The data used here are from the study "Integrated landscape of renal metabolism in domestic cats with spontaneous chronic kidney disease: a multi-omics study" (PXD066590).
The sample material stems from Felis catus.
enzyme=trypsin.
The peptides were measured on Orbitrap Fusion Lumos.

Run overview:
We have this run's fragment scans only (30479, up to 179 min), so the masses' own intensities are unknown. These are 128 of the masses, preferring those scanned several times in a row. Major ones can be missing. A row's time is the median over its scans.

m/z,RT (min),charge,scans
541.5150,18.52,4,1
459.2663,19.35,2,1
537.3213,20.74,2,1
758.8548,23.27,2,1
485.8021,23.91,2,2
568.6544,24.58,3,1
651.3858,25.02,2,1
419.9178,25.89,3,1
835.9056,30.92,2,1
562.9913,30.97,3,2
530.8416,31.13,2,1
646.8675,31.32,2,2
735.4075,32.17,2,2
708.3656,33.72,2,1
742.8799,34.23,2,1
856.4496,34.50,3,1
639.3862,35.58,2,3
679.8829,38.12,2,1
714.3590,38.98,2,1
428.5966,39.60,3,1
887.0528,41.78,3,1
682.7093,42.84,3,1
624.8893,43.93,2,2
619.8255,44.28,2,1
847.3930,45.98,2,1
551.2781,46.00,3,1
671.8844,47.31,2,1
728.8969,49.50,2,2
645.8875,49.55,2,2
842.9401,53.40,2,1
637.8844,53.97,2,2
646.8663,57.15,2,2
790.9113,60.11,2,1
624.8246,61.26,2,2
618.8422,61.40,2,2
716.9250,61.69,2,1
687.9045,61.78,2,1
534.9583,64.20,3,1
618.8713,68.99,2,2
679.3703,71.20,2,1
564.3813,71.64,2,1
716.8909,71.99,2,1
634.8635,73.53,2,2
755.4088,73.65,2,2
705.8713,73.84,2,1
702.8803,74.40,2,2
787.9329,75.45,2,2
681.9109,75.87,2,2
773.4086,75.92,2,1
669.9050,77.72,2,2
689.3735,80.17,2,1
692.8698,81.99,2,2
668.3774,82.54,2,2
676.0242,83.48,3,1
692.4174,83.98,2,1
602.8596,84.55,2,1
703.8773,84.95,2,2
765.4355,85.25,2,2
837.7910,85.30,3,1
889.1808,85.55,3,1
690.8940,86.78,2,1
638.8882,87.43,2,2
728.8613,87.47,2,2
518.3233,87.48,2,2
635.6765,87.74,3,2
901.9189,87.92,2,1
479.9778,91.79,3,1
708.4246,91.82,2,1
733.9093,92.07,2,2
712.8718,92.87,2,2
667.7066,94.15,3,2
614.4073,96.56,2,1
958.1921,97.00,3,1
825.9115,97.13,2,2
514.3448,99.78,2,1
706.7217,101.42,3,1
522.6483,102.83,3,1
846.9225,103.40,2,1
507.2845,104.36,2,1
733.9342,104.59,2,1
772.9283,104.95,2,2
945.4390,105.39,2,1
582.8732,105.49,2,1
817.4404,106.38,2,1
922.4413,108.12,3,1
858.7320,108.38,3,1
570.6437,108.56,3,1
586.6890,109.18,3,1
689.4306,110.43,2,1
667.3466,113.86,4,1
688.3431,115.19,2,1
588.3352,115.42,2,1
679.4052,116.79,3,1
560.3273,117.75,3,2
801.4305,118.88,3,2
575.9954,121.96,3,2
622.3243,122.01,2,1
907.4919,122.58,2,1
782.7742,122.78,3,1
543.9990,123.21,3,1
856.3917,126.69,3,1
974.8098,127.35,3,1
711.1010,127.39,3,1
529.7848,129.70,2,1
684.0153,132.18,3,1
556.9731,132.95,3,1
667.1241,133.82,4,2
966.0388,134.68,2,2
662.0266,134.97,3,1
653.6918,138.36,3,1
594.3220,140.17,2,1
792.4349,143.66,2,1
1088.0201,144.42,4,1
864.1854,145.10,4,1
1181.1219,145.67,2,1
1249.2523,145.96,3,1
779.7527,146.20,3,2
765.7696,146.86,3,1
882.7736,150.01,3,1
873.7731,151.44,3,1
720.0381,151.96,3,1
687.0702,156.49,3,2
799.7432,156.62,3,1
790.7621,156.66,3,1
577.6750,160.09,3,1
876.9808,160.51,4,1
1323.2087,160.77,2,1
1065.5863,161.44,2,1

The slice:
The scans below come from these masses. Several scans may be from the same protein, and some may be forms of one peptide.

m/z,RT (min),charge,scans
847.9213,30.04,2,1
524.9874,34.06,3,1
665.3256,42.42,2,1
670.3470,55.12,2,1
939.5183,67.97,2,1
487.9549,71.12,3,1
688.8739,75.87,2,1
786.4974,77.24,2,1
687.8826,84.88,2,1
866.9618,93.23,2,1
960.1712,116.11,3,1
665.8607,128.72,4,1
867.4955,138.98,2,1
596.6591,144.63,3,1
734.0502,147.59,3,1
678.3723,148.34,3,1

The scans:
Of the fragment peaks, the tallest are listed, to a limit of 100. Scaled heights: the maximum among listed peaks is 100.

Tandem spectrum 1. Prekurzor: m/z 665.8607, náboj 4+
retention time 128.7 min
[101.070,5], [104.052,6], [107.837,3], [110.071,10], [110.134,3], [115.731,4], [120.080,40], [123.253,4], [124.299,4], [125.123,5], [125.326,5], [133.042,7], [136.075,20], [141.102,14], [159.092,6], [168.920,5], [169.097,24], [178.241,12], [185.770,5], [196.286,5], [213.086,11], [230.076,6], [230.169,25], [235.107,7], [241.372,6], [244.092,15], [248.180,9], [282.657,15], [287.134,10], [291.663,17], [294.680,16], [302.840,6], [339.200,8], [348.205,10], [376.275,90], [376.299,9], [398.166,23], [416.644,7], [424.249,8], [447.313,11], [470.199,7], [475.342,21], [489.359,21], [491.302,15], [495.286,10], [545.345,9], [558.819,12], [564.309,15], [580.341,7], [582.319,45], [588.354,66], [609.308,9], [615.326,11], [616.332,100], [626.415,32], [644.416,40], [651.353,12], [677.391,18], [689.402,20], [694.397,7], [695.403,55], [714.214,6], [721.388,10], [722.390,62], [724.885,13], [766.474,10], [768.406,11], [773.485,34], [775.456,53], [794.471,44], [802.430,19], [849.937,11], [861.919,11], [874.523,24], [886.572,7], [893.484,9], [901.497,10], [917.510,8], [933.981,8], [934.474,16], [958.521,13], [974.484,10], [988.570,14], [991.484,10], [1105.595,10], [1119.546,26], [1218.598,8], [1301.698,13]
Candidates, best first:
* [TMT6plex]-HGASLVPAYSFGENDIFHLK[TMT6plex]	almost certain
Fragment matches:
mz,ion
376.275,y1
489.359,y2
626.415,y3
773.485,y4
886.572,y5
1301.698,y9
651.353,y9++
724.885,y10++
768.406,y11++
849.937,y12++
933.981,y14++
424.249,b2
495.286,b3
582.319,b4
291.663,b4++
695.403,b5
348.205,b5++
794.471,b6
564.309,b4-H2O
282.657,b4-H2O++
677.391,b5-H2O
339.200,b5-H2O++
766.474,a6
110.071,imm H
120.080,imm F
136.075,imm Y
230.169,intact tag

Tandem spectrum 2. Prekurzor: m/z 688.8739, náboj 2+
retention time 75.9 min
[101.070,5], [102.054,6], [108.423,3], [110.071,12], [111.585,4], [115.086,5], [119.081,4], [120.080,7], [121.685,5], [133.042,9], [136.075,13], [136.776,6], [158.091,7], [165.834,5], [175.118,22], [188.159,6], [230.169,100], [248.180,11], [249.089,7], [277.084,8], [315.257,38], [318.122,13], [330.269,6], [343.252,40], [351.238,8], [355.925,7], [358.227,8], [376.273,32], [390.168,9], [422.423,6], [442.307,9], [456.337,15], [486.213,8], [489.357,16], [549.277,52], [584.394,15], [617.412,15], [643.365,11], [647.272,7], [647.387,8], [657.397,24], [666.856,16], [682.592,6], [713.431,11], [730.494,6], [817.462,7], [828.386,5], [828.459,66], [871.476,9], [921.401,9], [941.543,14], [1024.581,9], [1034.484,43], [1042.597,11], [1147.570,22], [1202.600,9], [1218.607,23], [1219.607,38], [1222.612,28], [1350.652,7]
Candidates, best first:
* [TMT6plex]-ILQEDLTC[Carbamidomethyl]R	almost certain
Fragment matches:
mz,ion
175.118,y1
549.277,y4
921.401,y7
1034.484,y8
343.252,b1
456.337,b2
584.394,b3
713.431,b4
828.459,b5
941.543,b6
1042.597,b7
158.091,y1-NH3
318.122,y2-NH3
647.272,y5-NH3
1024.581,b7-H2O
315.257,a1
486.213,int LQED
101.070,imm Q
102.054,imm E
133.042,imm C(cam)
230.169,intact tag

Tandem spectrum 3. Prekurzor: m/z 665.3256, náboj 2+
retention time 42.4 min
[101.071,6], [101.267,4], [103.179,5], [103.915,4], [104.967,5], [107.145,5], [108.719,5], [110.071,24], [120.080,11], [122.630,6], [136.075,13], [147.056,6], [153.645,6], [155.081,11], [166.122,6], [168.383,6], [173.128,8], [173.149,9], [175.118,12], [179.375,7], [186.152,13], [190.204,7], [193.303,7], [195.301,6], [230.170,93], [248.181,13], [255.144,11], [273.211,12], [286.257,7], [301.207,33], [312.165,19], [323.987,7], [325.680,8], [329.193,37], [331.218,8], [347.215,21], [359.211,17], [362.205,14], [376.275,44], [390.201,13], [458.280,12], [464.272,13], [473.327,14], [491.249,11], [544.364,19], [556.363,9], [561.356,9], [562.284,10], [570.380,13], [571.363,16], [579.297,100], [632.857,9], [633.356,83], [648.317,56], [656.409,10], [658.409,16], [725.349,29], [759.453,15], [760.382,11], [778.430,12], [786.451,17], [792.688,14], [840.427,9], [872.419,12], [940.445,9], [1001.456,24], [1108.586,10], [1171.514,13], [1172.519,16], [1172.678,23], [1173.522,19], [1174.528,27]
Candidates, best first:
* [TMT6plex]-C[Carbamidomethyl]TAYFEGPR	almost certain
Fragment matches:
mz,ion
175.118,y1
329.193,y3
940.445,y8
390.201,b1
491.249,b2
562.284,b3
725.349,b4
872.419,b5
1001.456,b6
255.144,y2-NH3
312.165,y3-NH3
362.205,a1
120.080,imm F
136.075,imm Y
230.170,intact tag
Probable second peptide in the scan: [TMT6plex]-EVLTNPAK[TMT6plex] [z=2] - y1 376.275, b2 458.280, y3 544.364, b3 571.363, y4 658.409, y5 759.453, b5 786.451

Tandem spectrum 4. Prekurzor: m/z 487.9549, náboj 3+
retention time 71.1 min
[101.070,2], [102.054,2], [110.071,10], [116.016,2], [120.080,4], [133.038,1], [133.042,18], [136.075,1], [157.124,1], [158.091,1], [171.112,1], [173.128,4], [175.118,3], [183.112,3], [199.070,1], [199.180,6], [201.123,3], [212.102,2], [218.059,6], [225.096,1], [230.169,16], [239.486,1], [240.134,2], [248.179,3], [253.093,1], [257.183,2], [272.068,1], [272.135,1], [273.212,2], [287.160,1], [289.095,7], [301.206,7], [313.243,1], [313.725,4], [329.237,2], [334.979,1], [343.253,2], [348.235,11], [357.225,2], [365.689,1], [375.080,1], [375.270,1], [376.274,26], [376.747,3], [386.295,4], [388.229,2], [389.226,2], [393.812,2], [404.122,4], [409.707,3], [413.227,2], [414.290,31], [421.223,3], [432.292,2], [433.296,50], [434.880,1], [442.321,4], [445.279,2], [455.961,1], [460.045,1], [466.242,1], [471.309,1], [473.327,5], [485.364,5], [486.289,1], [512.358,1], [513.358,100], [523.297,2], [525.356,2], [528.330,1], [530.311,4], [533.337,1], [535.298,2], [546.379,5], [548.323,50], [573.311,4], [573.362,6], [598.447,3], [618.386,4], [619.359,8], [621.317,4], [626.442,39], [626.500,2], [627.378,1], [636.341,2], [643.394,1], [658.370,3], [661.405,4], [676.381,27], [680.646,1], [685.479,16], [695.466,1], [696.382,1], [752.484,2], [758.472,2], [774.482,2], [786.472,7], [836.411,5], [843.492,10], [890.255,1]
Candidates, best first:
* [TMT6plex]-AIVIC[Carbamidomethyl]GADGK[TMT6plex]	almost certain
Fragment matches:
mz,ion
376.274,y1
433.296,y2
548.323,y3
619.359,y4
676.381,y5
836.411,y6
301.206,b1
414.290,b2
513.358,b3
626.442,b4
786.472,b5
843.492,b6
530.311,y3-H2O
658.370,y5-H2O
409.707,y6-H2O++
466.242,y7-H2O++
273.212,a1
386.295,a2
485.364,a3
598.447,a4
758.472,a5
218.059,int C[Carbamidomethyl]G
289.095,int C[Carbamidomethyl]GA
404.122,int C[Carbamidomethyl]GAD
133.042,imm C(cam)
230.169,intact tag

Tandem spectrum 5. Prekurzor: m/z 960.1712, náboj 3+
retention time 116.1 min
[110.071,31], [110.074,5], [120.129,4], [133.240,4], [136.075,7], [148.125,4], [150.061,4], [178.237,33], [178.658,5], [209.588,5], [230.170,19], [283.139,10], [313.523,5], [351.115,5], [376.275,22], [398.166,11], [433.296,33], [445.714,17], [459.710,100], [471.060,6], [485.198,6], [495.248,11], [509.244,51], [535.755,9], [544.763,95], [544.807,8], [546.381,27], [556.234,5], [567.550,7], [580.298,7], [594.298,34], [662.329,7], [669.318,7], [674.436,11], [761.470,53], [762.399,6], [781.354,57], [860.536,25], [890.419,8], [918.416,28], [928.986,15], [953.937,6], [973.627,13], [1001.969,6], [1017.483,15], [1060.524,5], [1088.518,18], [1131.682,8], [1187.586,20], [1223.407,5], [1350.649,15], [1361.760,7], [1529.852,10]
Candidates, best first:
* [TMT6plex]-YESGDHVAVYPANDSALVSQLGK[TMT6plex]	almost certain
Fragment matches:
mz,ion
376.275,y1
433.296,y2
546.381,y3
674.436,y4
761.470,y5
860.536,y6
973.627,y7
1131.682,y9
781.354,b5
918.416,b6
459.710,b6++
1017.483,b7
509.244,b7++
1088.518,b8
544.763,b8++
1187.586,b9
594.298,b9++
1350.649,b10
535.755,b8-H2O++
890.419,a6
1060.524,a8
283.139,int PAN
398.166,int PAND
485.198,int PANDS
556.234,int PANDSA
110.071,imm H
136.075,imm Y
230.170,intact tag

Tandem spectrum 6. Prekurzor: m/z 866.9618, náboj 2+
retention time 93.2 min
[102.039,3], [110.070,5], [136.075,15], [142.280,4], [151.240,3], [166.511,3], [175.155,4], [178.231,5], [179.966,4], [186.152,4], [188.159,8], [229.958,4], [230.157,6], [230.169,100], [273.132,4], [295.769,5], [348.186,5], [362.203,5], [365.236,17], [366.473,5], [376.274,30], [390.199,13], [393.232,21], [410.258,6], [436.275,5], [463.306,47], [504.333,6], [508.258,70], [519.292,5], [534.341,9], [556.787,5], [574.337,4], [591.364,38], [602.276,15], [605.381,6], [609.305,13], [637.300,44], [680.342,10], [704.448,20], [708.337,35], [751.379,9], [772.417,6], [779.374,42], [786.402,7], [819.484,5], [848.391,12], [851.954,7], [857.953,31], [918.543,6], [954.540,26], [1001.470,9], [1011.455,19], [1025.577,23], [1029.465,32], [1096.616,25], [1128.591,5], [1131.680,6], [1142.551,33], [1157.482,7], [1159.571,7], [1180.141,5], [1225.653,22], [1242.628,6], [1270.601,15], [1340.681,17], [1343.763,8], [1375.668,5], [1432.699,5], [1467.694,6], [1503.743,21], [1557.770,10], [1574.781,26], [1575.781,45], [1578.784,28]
Candidates, best first:
* [TMT6plex]-YDEAASYIQSK[TMT6plex]	almost certain
Fragment matches:
mz,ion
376.274,y1
463.306,y2
591.364,y3
704.448,y4
954.540,y6
1025.577,y7
1096.616,y8
1225.653,y9
1340.681,y10
393.232,b1
508.258,b2
637.300,b3
708.337,b4
779.374,b5
1029.465,b7
1142.551,b8
1270.601,b9
574.337,y3-NH3
848.391,b6-H2O
1011.455,b7-H2O
365.236,a1
609.305,a3
680.342,a4
751.379,a5
1001.470,a7
857.953,p-H2O++
136.075,imm Y
230.169,intact tag

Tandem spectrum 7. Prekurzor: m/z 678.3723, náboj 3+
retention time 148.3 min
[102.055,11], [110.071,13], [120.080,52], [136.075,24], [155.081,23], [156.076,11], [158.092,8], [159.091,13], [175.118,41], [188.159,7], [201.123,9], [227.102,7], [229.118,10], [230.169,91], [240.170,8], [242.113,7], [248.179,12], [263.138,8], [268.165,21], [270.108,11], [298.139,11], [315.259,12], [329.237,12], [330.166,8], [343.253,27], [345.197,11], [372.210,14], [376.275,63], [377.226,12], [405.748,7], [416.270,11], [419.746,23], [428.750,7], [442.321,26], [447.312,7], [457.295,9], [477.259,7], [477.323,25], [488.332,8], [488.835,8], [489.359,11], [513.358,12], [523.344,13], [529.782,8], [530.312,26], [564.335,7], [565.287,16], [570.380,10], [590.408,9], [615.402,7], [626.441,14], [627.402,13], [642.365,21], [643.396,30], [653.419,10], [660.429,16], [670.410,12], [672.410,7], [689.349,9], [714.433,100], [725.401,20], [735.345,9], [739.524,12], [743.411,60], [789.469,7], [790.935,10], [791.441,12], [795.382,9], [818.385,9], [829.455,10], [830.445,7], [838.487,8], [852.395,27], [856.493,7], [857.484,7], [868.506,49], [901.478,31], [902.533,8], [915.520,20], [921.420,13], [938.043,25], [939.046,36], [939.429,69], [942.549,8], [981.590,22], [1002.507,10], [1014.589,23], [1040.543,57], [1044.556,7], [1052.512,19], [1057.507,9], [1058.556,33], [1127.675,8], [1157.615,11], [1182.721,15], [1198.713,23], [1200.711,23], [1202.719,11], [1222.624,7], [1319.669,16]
Candidates, best first:
* [TMT6plex]-VNSLAPGLISGTEGFWR	almost certain
Fragment matches:
mz,ion
175.118,y1
565.287,y4
795.382,y6
852.395,y7
939.429,y8
1052.512,y9
1222.624,y11
1319.669,y12
329.237,b1
530.312,b3
643.396,b4
714.433,b5
868.506,b7
981.590,b8
158.092,y1-NH3
921.420,y8-H2O
615.402,a4
268.165,int PGL
102.055,imm E
120.080,imm F
159.091,imm W
230.169,intact tag

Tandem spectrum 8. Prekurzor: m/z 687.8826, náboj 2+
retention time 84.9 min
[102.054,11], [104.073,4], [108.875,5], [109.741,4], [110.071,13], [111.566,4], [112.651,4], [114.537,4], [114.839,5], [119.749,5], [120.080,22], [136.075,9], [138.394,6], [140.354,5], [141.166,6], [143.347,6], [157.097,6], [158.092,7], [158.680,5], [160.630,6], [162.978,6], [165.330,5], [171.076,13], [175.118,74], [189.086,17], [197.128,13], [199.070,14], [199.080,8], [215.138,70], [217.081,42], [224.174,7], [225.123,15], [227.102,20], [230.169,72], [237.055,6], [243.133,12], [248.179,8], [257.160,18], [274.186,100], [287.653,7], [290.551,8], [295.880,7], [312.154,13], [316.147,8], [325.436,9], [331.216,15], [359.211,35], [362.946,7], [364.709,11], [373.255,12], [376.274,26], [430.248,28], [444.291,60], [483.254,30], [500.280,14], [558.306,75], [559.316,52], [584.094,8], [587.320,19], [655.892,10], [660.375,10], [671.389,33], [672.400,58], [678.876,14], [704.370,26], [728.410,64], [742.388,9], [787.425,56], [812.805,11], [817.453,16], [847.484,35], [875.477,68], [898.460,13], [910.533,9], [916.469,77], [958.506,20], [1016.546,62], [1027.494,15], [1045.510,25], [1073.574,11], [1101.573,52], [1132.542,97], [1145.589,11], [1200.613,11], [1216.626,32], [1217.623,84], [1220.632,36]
Candidates, best first:
* [TMT6plex]-EAQIGFPEVR	almost certain
Fragment matches:
mz,ion
175.118,y1
274.186,y2
500.280,y4
704.370,y6
817.453,y7
1016.546,y9
359.211,b1
430.248,b2
558.306,b3
671.389,b4
728.410,b5
875.477,b6
1101.573,b8
158.092,y1-NH3
257.160,y2-NH3
483.254,y4-NH3
331.216,a1
847.484,a6
1073.574,a8
678.876,p-H2O++
102.054,imm E
120.080,imm F
230.169,intact tag

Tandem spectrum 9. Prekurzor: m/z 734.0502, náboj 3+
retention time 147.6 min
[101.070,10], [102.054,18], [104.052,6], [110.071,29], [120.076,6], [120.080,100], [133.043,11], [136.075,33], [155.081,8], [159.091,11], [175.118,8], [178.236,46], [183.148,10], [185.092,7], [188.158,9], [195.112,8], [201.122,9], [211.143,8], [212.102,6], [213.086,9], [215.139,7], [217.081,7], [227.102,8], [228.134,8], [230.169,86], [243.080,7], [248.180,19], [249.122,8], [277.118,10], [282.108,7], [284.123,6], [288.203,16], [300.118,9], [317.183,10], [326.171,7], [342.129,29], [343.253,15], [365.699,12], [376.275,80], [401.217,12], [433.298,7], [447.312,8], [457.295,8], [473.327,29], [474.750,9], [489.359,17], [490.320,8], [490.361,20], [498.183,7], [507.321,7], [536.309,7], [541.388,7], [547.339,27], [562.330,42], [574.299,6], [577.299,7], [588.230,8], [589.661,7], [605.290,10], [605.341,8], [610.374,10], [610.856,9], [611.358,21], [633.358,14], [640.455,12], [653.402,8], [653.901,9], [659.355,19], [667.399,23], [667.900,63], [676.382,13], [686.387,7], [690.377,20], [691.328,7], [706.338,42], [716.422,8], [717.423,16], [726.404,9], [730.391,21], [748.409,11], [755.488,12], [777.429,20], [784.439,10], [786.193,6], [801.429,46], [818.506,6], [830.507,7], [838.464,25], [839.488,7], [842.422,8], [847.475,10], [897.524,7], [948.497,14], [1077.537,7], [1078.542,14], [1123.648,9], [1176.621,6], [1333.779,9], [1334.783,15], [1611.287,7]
Candidates, best first: not identified

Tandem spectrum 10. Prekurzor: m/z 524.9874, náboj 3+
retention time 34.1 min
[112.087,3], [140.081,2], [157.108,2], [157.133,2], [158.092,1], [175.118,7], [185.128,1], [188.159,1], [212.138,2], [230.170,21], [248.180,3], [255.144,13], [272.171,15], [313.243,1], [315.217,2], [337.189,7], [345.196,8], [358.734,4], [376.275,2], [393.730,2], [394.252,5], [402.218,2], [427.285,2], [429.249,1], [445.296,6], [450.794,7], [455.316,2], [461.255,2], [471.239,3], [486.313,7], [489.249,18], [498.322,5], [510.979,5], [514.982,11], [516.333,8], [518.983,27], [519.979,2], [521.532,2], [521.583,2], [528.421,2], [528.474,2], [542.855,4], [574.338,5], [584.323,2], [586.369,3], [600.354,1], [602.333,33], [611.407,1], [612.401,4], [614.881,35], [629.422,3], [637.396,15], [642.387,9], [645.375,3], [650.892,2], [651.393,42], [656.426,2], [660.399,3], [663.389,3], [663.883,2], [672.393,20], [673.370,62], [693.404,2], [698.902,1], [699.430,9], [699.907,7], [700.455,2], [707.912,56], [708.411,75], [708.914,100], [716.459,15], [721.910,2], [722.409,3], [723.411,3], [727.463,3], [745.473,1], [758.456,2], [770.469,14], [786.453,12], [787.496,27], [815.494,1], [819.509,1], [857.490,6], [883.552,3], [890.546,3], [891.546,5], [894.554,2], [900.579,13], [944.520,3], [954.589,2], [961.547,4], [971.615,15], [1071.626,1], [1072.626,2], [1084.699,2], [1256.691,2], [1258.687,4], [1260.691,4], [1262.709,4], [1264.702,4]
Candidates, best first:
* [TMT6plex]-DGSIAIASK[TMT6plex]PR	almost certain
Fragment matches:
mz,ion
175.118,y1
272.171,y2
629.422,y3
315.217,y3++
716.459,y4
358.734,y4++
787.496,y5
394.252,y5++
900.579,y6
450.794,y6++
971.615,y7
486.313,y7++
1084.699,y8
542.855,y8++
586.369,y9++
614.881,y10++
345.196,b1
402.218,b2
489.249,b3
602.333,b4
673.370,b5
786.453,b6
857.490,b7
944.520,b8
651.393,b9++
157.108,y1-H2O
158.092,y1-NH3
255.144,y2-NH3
612.401,y3-NH3
699.430,y4-NH3
770.469,y5-NH3
883.552,y6-NH3
954.589,y7-NH3
471.239,b3-H2O
584.323,b4-H2O
642.387,b9-H2O++
461.255,a3
574.338,a4
645.375,a5
758.456,a6
518.983,p-H2O+++
157.133,int IA-CO
185.128,int IA
427.285,int SK[TMT6plex]-H2O
445.296,int SK[TMT6plex]
455.316,int K[TMT6plex]P
498.322,int ASK[TMT6plex]-H2O
516.333,int ASK[TMT6plex]
112.087,imm R-NH3
230.170,intact tag

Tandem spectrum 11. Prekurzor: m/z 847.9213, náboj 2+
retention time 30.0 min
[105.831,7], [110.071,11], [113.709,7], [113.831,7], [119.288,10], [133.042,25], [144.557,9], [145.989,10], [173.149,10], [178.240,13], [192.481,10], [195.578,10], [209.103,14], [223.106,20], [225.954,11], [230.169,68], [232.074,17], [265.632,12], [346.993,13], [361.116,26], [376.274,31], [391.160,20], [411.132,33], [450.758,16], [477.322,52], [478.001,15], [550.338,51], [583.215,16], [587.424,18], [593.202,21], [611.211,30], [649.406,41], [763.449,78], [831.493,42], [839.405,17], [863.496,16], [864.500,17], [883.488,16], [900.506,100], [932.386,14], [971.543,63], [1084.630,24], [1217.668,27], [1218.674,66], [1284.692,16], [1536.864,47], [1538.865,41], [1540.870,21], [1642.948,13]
Candidates, best first:
* SYC[Carbamidomethyl]AEIAHNVSSK[TMT6plex]	almost certain
Fragment matches:
mz,ion
376.274,y1
550.338,y3
649.406,y4
763.449,y5
900.506,y6
450.758,y6++
971.543,y7
1084.630,y8
411.132,b3
611.211,b5
932.386,b8
883.488,y6-NH3
593.202,b5-H2O
223.106,a2
583.215,a5
839.405,p-NH3++
209.103,int AH
232.074,int C[Carbamidomethyl]A
361.116,int C[Carbamidomethyl]AE
110.071,imm H
133.042,imm C(cam)
230.169,intact tag

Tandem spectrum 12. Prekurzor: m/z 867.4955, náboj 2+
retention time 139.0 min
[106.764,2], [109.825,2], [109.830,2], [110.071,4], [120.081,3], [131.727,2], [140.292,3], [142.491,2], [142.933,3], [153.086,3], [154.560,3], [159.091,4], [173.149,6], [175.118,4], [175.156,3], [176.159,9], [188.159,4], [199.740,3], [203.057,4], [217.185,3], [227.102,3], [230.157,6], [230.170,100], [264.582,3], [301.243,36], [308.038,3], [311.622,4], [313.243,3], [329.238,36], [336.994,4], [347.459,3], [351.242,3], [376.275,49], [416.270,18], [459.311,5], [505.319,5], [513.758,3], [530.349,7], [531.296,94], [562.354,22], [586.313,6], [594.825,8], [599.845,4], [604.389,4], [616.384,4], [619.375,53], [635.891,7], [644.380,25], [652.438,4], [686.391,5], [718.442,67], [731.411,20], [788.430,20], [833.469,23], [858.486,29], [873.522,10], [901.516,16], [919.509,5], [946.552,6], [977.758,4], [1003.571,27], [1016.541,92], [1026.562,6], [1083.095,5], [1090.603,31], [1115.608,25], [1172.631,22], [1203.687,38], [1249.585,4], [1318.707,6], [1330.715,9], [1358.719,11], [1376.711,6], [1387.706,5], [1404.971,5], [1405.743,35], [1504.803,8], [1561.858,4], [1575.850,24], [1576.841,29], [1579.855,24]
Candidates, best first:
* [TMT6plex]-VSDLSGLDVGWK[TMT6plex]	almost certain
Fragment matches:
mz,ion
376.275,y1
562.354,y2
619.375,y3
718.442,y4
833.469,y5
946.552,y6
1003.571,y7
1090.603,y8
1203.687,y9
1318.707,y10
1405.743,y11
329.238,b1
416.270,b2
531.296,b3
644.380,b4
731.411,b5
788.430,b6
901.516,b7
1016.541,b8
1115.608,b9
1172.631,b10
1358.719,b11
301.243,a1
616.384,a4
873.522,a7
1330.715,a11
858.486,p-H2O++
159.091,imm W
230.170,intact tag

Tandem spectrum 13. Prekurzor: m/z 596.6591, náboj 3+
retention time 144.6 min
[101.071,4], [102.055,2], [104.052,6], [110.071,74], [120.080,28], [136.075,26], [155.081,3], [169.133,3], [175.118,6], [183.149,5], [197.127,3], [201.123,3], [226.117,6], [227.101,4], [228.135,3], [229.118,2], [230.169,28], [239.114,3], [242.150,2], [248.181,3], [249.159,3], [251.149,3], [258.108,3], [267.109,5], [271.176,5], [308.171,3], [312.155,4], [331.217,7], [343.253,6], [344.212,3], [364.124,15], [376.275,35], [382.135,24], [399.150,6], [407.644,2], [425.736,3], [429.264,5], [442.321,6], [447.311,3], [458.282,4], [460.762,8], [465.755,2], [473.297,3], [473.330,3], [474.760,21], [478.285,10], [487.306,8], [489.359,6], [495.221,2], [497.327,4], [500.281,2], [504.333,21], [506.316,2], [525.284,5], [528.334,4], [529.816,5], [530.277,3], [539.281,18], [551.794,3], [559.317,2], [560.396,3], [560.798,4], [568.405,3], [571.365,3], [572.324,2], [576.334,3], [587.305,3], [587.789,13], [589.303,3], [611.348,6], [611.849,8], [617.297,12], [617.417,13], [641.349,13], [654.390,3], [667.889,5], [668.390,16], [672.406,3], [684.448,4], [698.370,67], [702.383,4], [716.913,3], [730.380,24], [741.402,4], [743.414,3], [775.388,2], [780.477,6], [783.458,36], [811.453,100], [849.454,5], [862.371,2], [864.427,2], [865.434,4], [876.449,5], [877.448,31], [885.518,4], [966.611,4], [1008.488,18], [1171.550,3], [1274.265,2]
Candidates, best first:
* [TMT6plex]-EEELFMYLQK[TMT6plex]	almost certain
Fragment matches:
mz,ion
376.275,y1
504.333,y2
617.417,y3
780.477,y4
617.297,b3
730.380,b4
877.448,b5
1008.488,b6
1171.550,b7
487.306,y2-NH3
331.217,a1
589.303,a3
702.383,a4
849.454,a5
101.071,imm Q
102.055,imm E
104.052,imm M
120.080,imm F
136.075,imm Y
230.169,intact tag

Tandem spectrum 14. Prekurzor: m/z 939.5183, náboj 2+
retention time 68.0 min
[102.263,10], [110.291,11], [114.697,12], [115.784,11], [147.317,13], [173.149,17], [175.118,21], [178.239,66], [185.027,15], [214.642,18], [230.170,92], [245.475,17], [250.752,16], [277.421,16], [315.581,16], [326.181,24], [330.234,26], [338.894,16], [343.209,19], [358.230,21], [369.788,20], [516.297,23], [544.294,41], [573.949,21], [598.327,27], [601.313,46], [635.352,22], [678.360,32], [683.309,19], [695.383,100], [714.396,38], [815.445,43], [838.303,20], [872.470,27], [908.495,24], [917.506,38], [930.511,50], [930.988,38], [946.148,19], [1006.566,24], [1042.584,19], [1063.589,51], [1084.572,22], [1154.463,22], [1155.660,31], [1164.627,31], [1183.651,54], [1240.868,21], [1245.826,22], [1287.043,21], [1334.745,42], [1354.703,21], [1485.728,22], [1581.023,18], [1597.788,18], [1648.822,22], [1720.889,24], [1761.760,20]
Candidates, best first:
* [TMT6plex]-QGEGLTGPTLPPGTPAR	almost certain
Fragment matches:
mz,ion
175.118,y1
343.209,y3
598.327,y6
695.383,y7
1006.566,y10
1063.589,y11
1164.627,y12
1334.745,y14
358.230,b1
544.294,b3
601.313,b4
714.396,b5
815.445,b6
872.470,b7
1183.651,b10
326.181,y3-NH3
678.360,y7-NH3
330.234,a1
516.297,a3
1155.660,a10
930.511,p-H2O++
230.170,intact tag

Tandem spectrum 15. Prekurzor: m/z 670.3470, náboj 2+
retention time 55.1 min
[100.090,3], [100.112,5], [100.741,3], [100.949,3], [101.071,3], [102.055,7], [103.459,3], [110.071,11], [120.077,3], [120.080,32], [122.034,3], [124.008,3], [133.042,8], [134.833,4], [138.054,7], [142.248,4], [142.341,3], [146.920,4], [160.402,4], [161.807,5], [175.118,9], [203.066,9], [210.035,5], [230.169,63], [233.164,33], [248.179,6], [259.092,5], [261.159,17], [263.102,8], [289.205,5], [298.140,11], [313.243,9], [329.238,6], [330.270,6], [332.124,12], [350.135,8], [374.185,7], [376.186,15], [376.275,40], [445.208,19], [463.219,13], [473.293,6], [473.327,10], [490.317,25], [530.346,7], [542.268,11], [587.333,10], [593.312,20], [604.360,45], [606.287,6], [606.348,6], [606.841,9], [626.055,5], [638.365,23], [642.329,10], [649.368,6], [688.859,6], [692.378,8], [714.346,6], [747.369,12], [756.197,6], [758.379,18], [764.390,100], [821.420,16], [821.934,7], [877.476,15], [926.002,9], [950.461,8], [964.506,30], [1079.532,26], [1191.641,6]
Candidates, best first:
* LFDSIC[Carbamidomethyl]NNK[TMT6plex]	almost certain
Fragment matches:
mz,ion
376.275,y1
490.317,y2
604.360,y3
764.390,y4
877.476,y5
964.506,y6
1079.532,y7
261.159,b2
376.186,b3
463.219,b4
473.293,y2-NH3
587.333,y3-NH3
747.369,y4-NH3
374.185,y4-NH3++
445.208,b4-H2O
233.164,a2
203.066,int DS
263.102,int FD
332.124,int FDS-H2O
350.135,int FDS
120.080,imm F
133.042,imm C(cam)
230.169,intact tag

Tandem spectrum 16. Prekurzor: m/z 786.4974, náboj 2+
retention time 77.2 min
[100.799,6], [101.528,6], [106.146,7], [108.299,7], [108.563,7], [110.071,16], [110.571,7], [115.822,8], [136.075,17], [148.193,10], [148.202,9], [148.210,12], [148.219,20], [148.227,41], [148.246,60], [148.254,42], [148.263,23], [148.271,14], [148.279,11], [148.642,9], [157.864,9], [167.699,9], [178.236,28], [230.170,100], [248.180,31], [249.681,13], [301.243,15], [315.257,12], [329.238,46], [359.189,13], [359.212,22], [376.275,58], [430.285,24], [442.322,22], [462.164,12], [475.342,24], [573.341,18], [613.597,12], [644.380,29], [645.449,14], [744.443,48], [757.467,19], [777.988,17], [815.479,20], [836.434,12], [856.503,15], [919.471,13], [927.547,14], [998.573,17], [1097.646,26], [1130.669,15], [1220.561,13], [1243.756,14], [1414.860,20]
Candidates, best first:
* [TMT6plex]-VLSQQAAAVVK[TMT6plex]	almost certain
Fragment matches:
mz,ion
376.275,y1
475.342,y2
645.449,y4
1130.669,y9
1243.756,y10
329.238,b1
442.322,b2
856.503,b6
927.547,b7
998.573,b8
1097.646,b9
301.243,a1
777.988,p-NH3++
230.170,intact tag

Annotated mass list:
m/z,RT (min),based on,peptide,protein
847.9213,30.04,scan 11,SYC[Carbamidomethyl]AEIAHNVSSK[TMT6plex],RPL32
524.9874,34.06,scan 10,[TMT6plex]-DGSIAIASK[TMT6plex]PR,OXCT1
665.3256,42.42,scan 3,[TMT6plex]-C[Carbamidomethyl]TAYFEGPR,LRP1
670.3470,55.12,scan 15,LFDSIC[Carbamidomethyl]NNK[TMT6plex],GNAI2
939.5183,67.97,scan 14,[TMT6plex]-QGEGLTGPTLPPGTPAR,EHHADH
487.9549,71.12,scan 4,[TMT6plex]-AIVIC[Carbamidomethyl]GADGK[TMT6plex],EHHADH
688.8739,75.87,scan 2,[TMT6plex]-ILQEDLTC[Carbamidomethyl]R,LRP1
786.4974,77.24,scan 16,[TMT6plex]-VLSQQAAAVVK[TMT6plex],ADSL
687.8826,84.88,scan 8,[TMT6plex]-EAQIGFPEVR,EHHADH
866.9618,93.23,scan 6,[TMT6plex]-YDEAASYIQSK[TMT6plex],GNAI2
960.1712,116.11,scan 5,[TMT6plex]-YESGDHVAVYPANDSALVSQLGK[TMT6plex],POR
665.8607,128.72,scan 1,[TMT6plex]-HGASLVPAYSFGENDIFHLK[TMT6plex],MOGAT3
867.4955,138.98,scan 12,[TMT6plex]-VSDLSGLDVGWK[TMT6plex],EHHADH
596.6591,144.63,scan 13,[TMT6plex]-EEELFMYLQK[TMT6plex],EHHADH
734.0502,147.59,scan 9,unassigned,-
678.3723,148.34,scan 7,[TMT6plex]-VNSLAPGLISGTEGFWR,DECR2

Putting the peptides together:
- Scans 2 and 3: 2 peptides of EGF-like domain-containing protein (LRP1, A0ABI7YCZ1). These scans cover residues 2510-2518 and 4420-4428 of its 4634 residues.
- Scans 4, 8, 12, 13 and 14: 5 peptides of Peroxisomal bifunctional enzyme (EHHADH, A0ABI8A615). These scans cover residues 130-139, 200-209, 335-344, 604-615 and 618-634 of its 806 residues.
- Scans 6 and 15: 2 peptides of Guanine nucleotide-binding protein G(i) subunit alpha-2 (GNAI2, A0ABI8ARD0). These scans cover residues 331-339 and 378-388 of its 436 residues.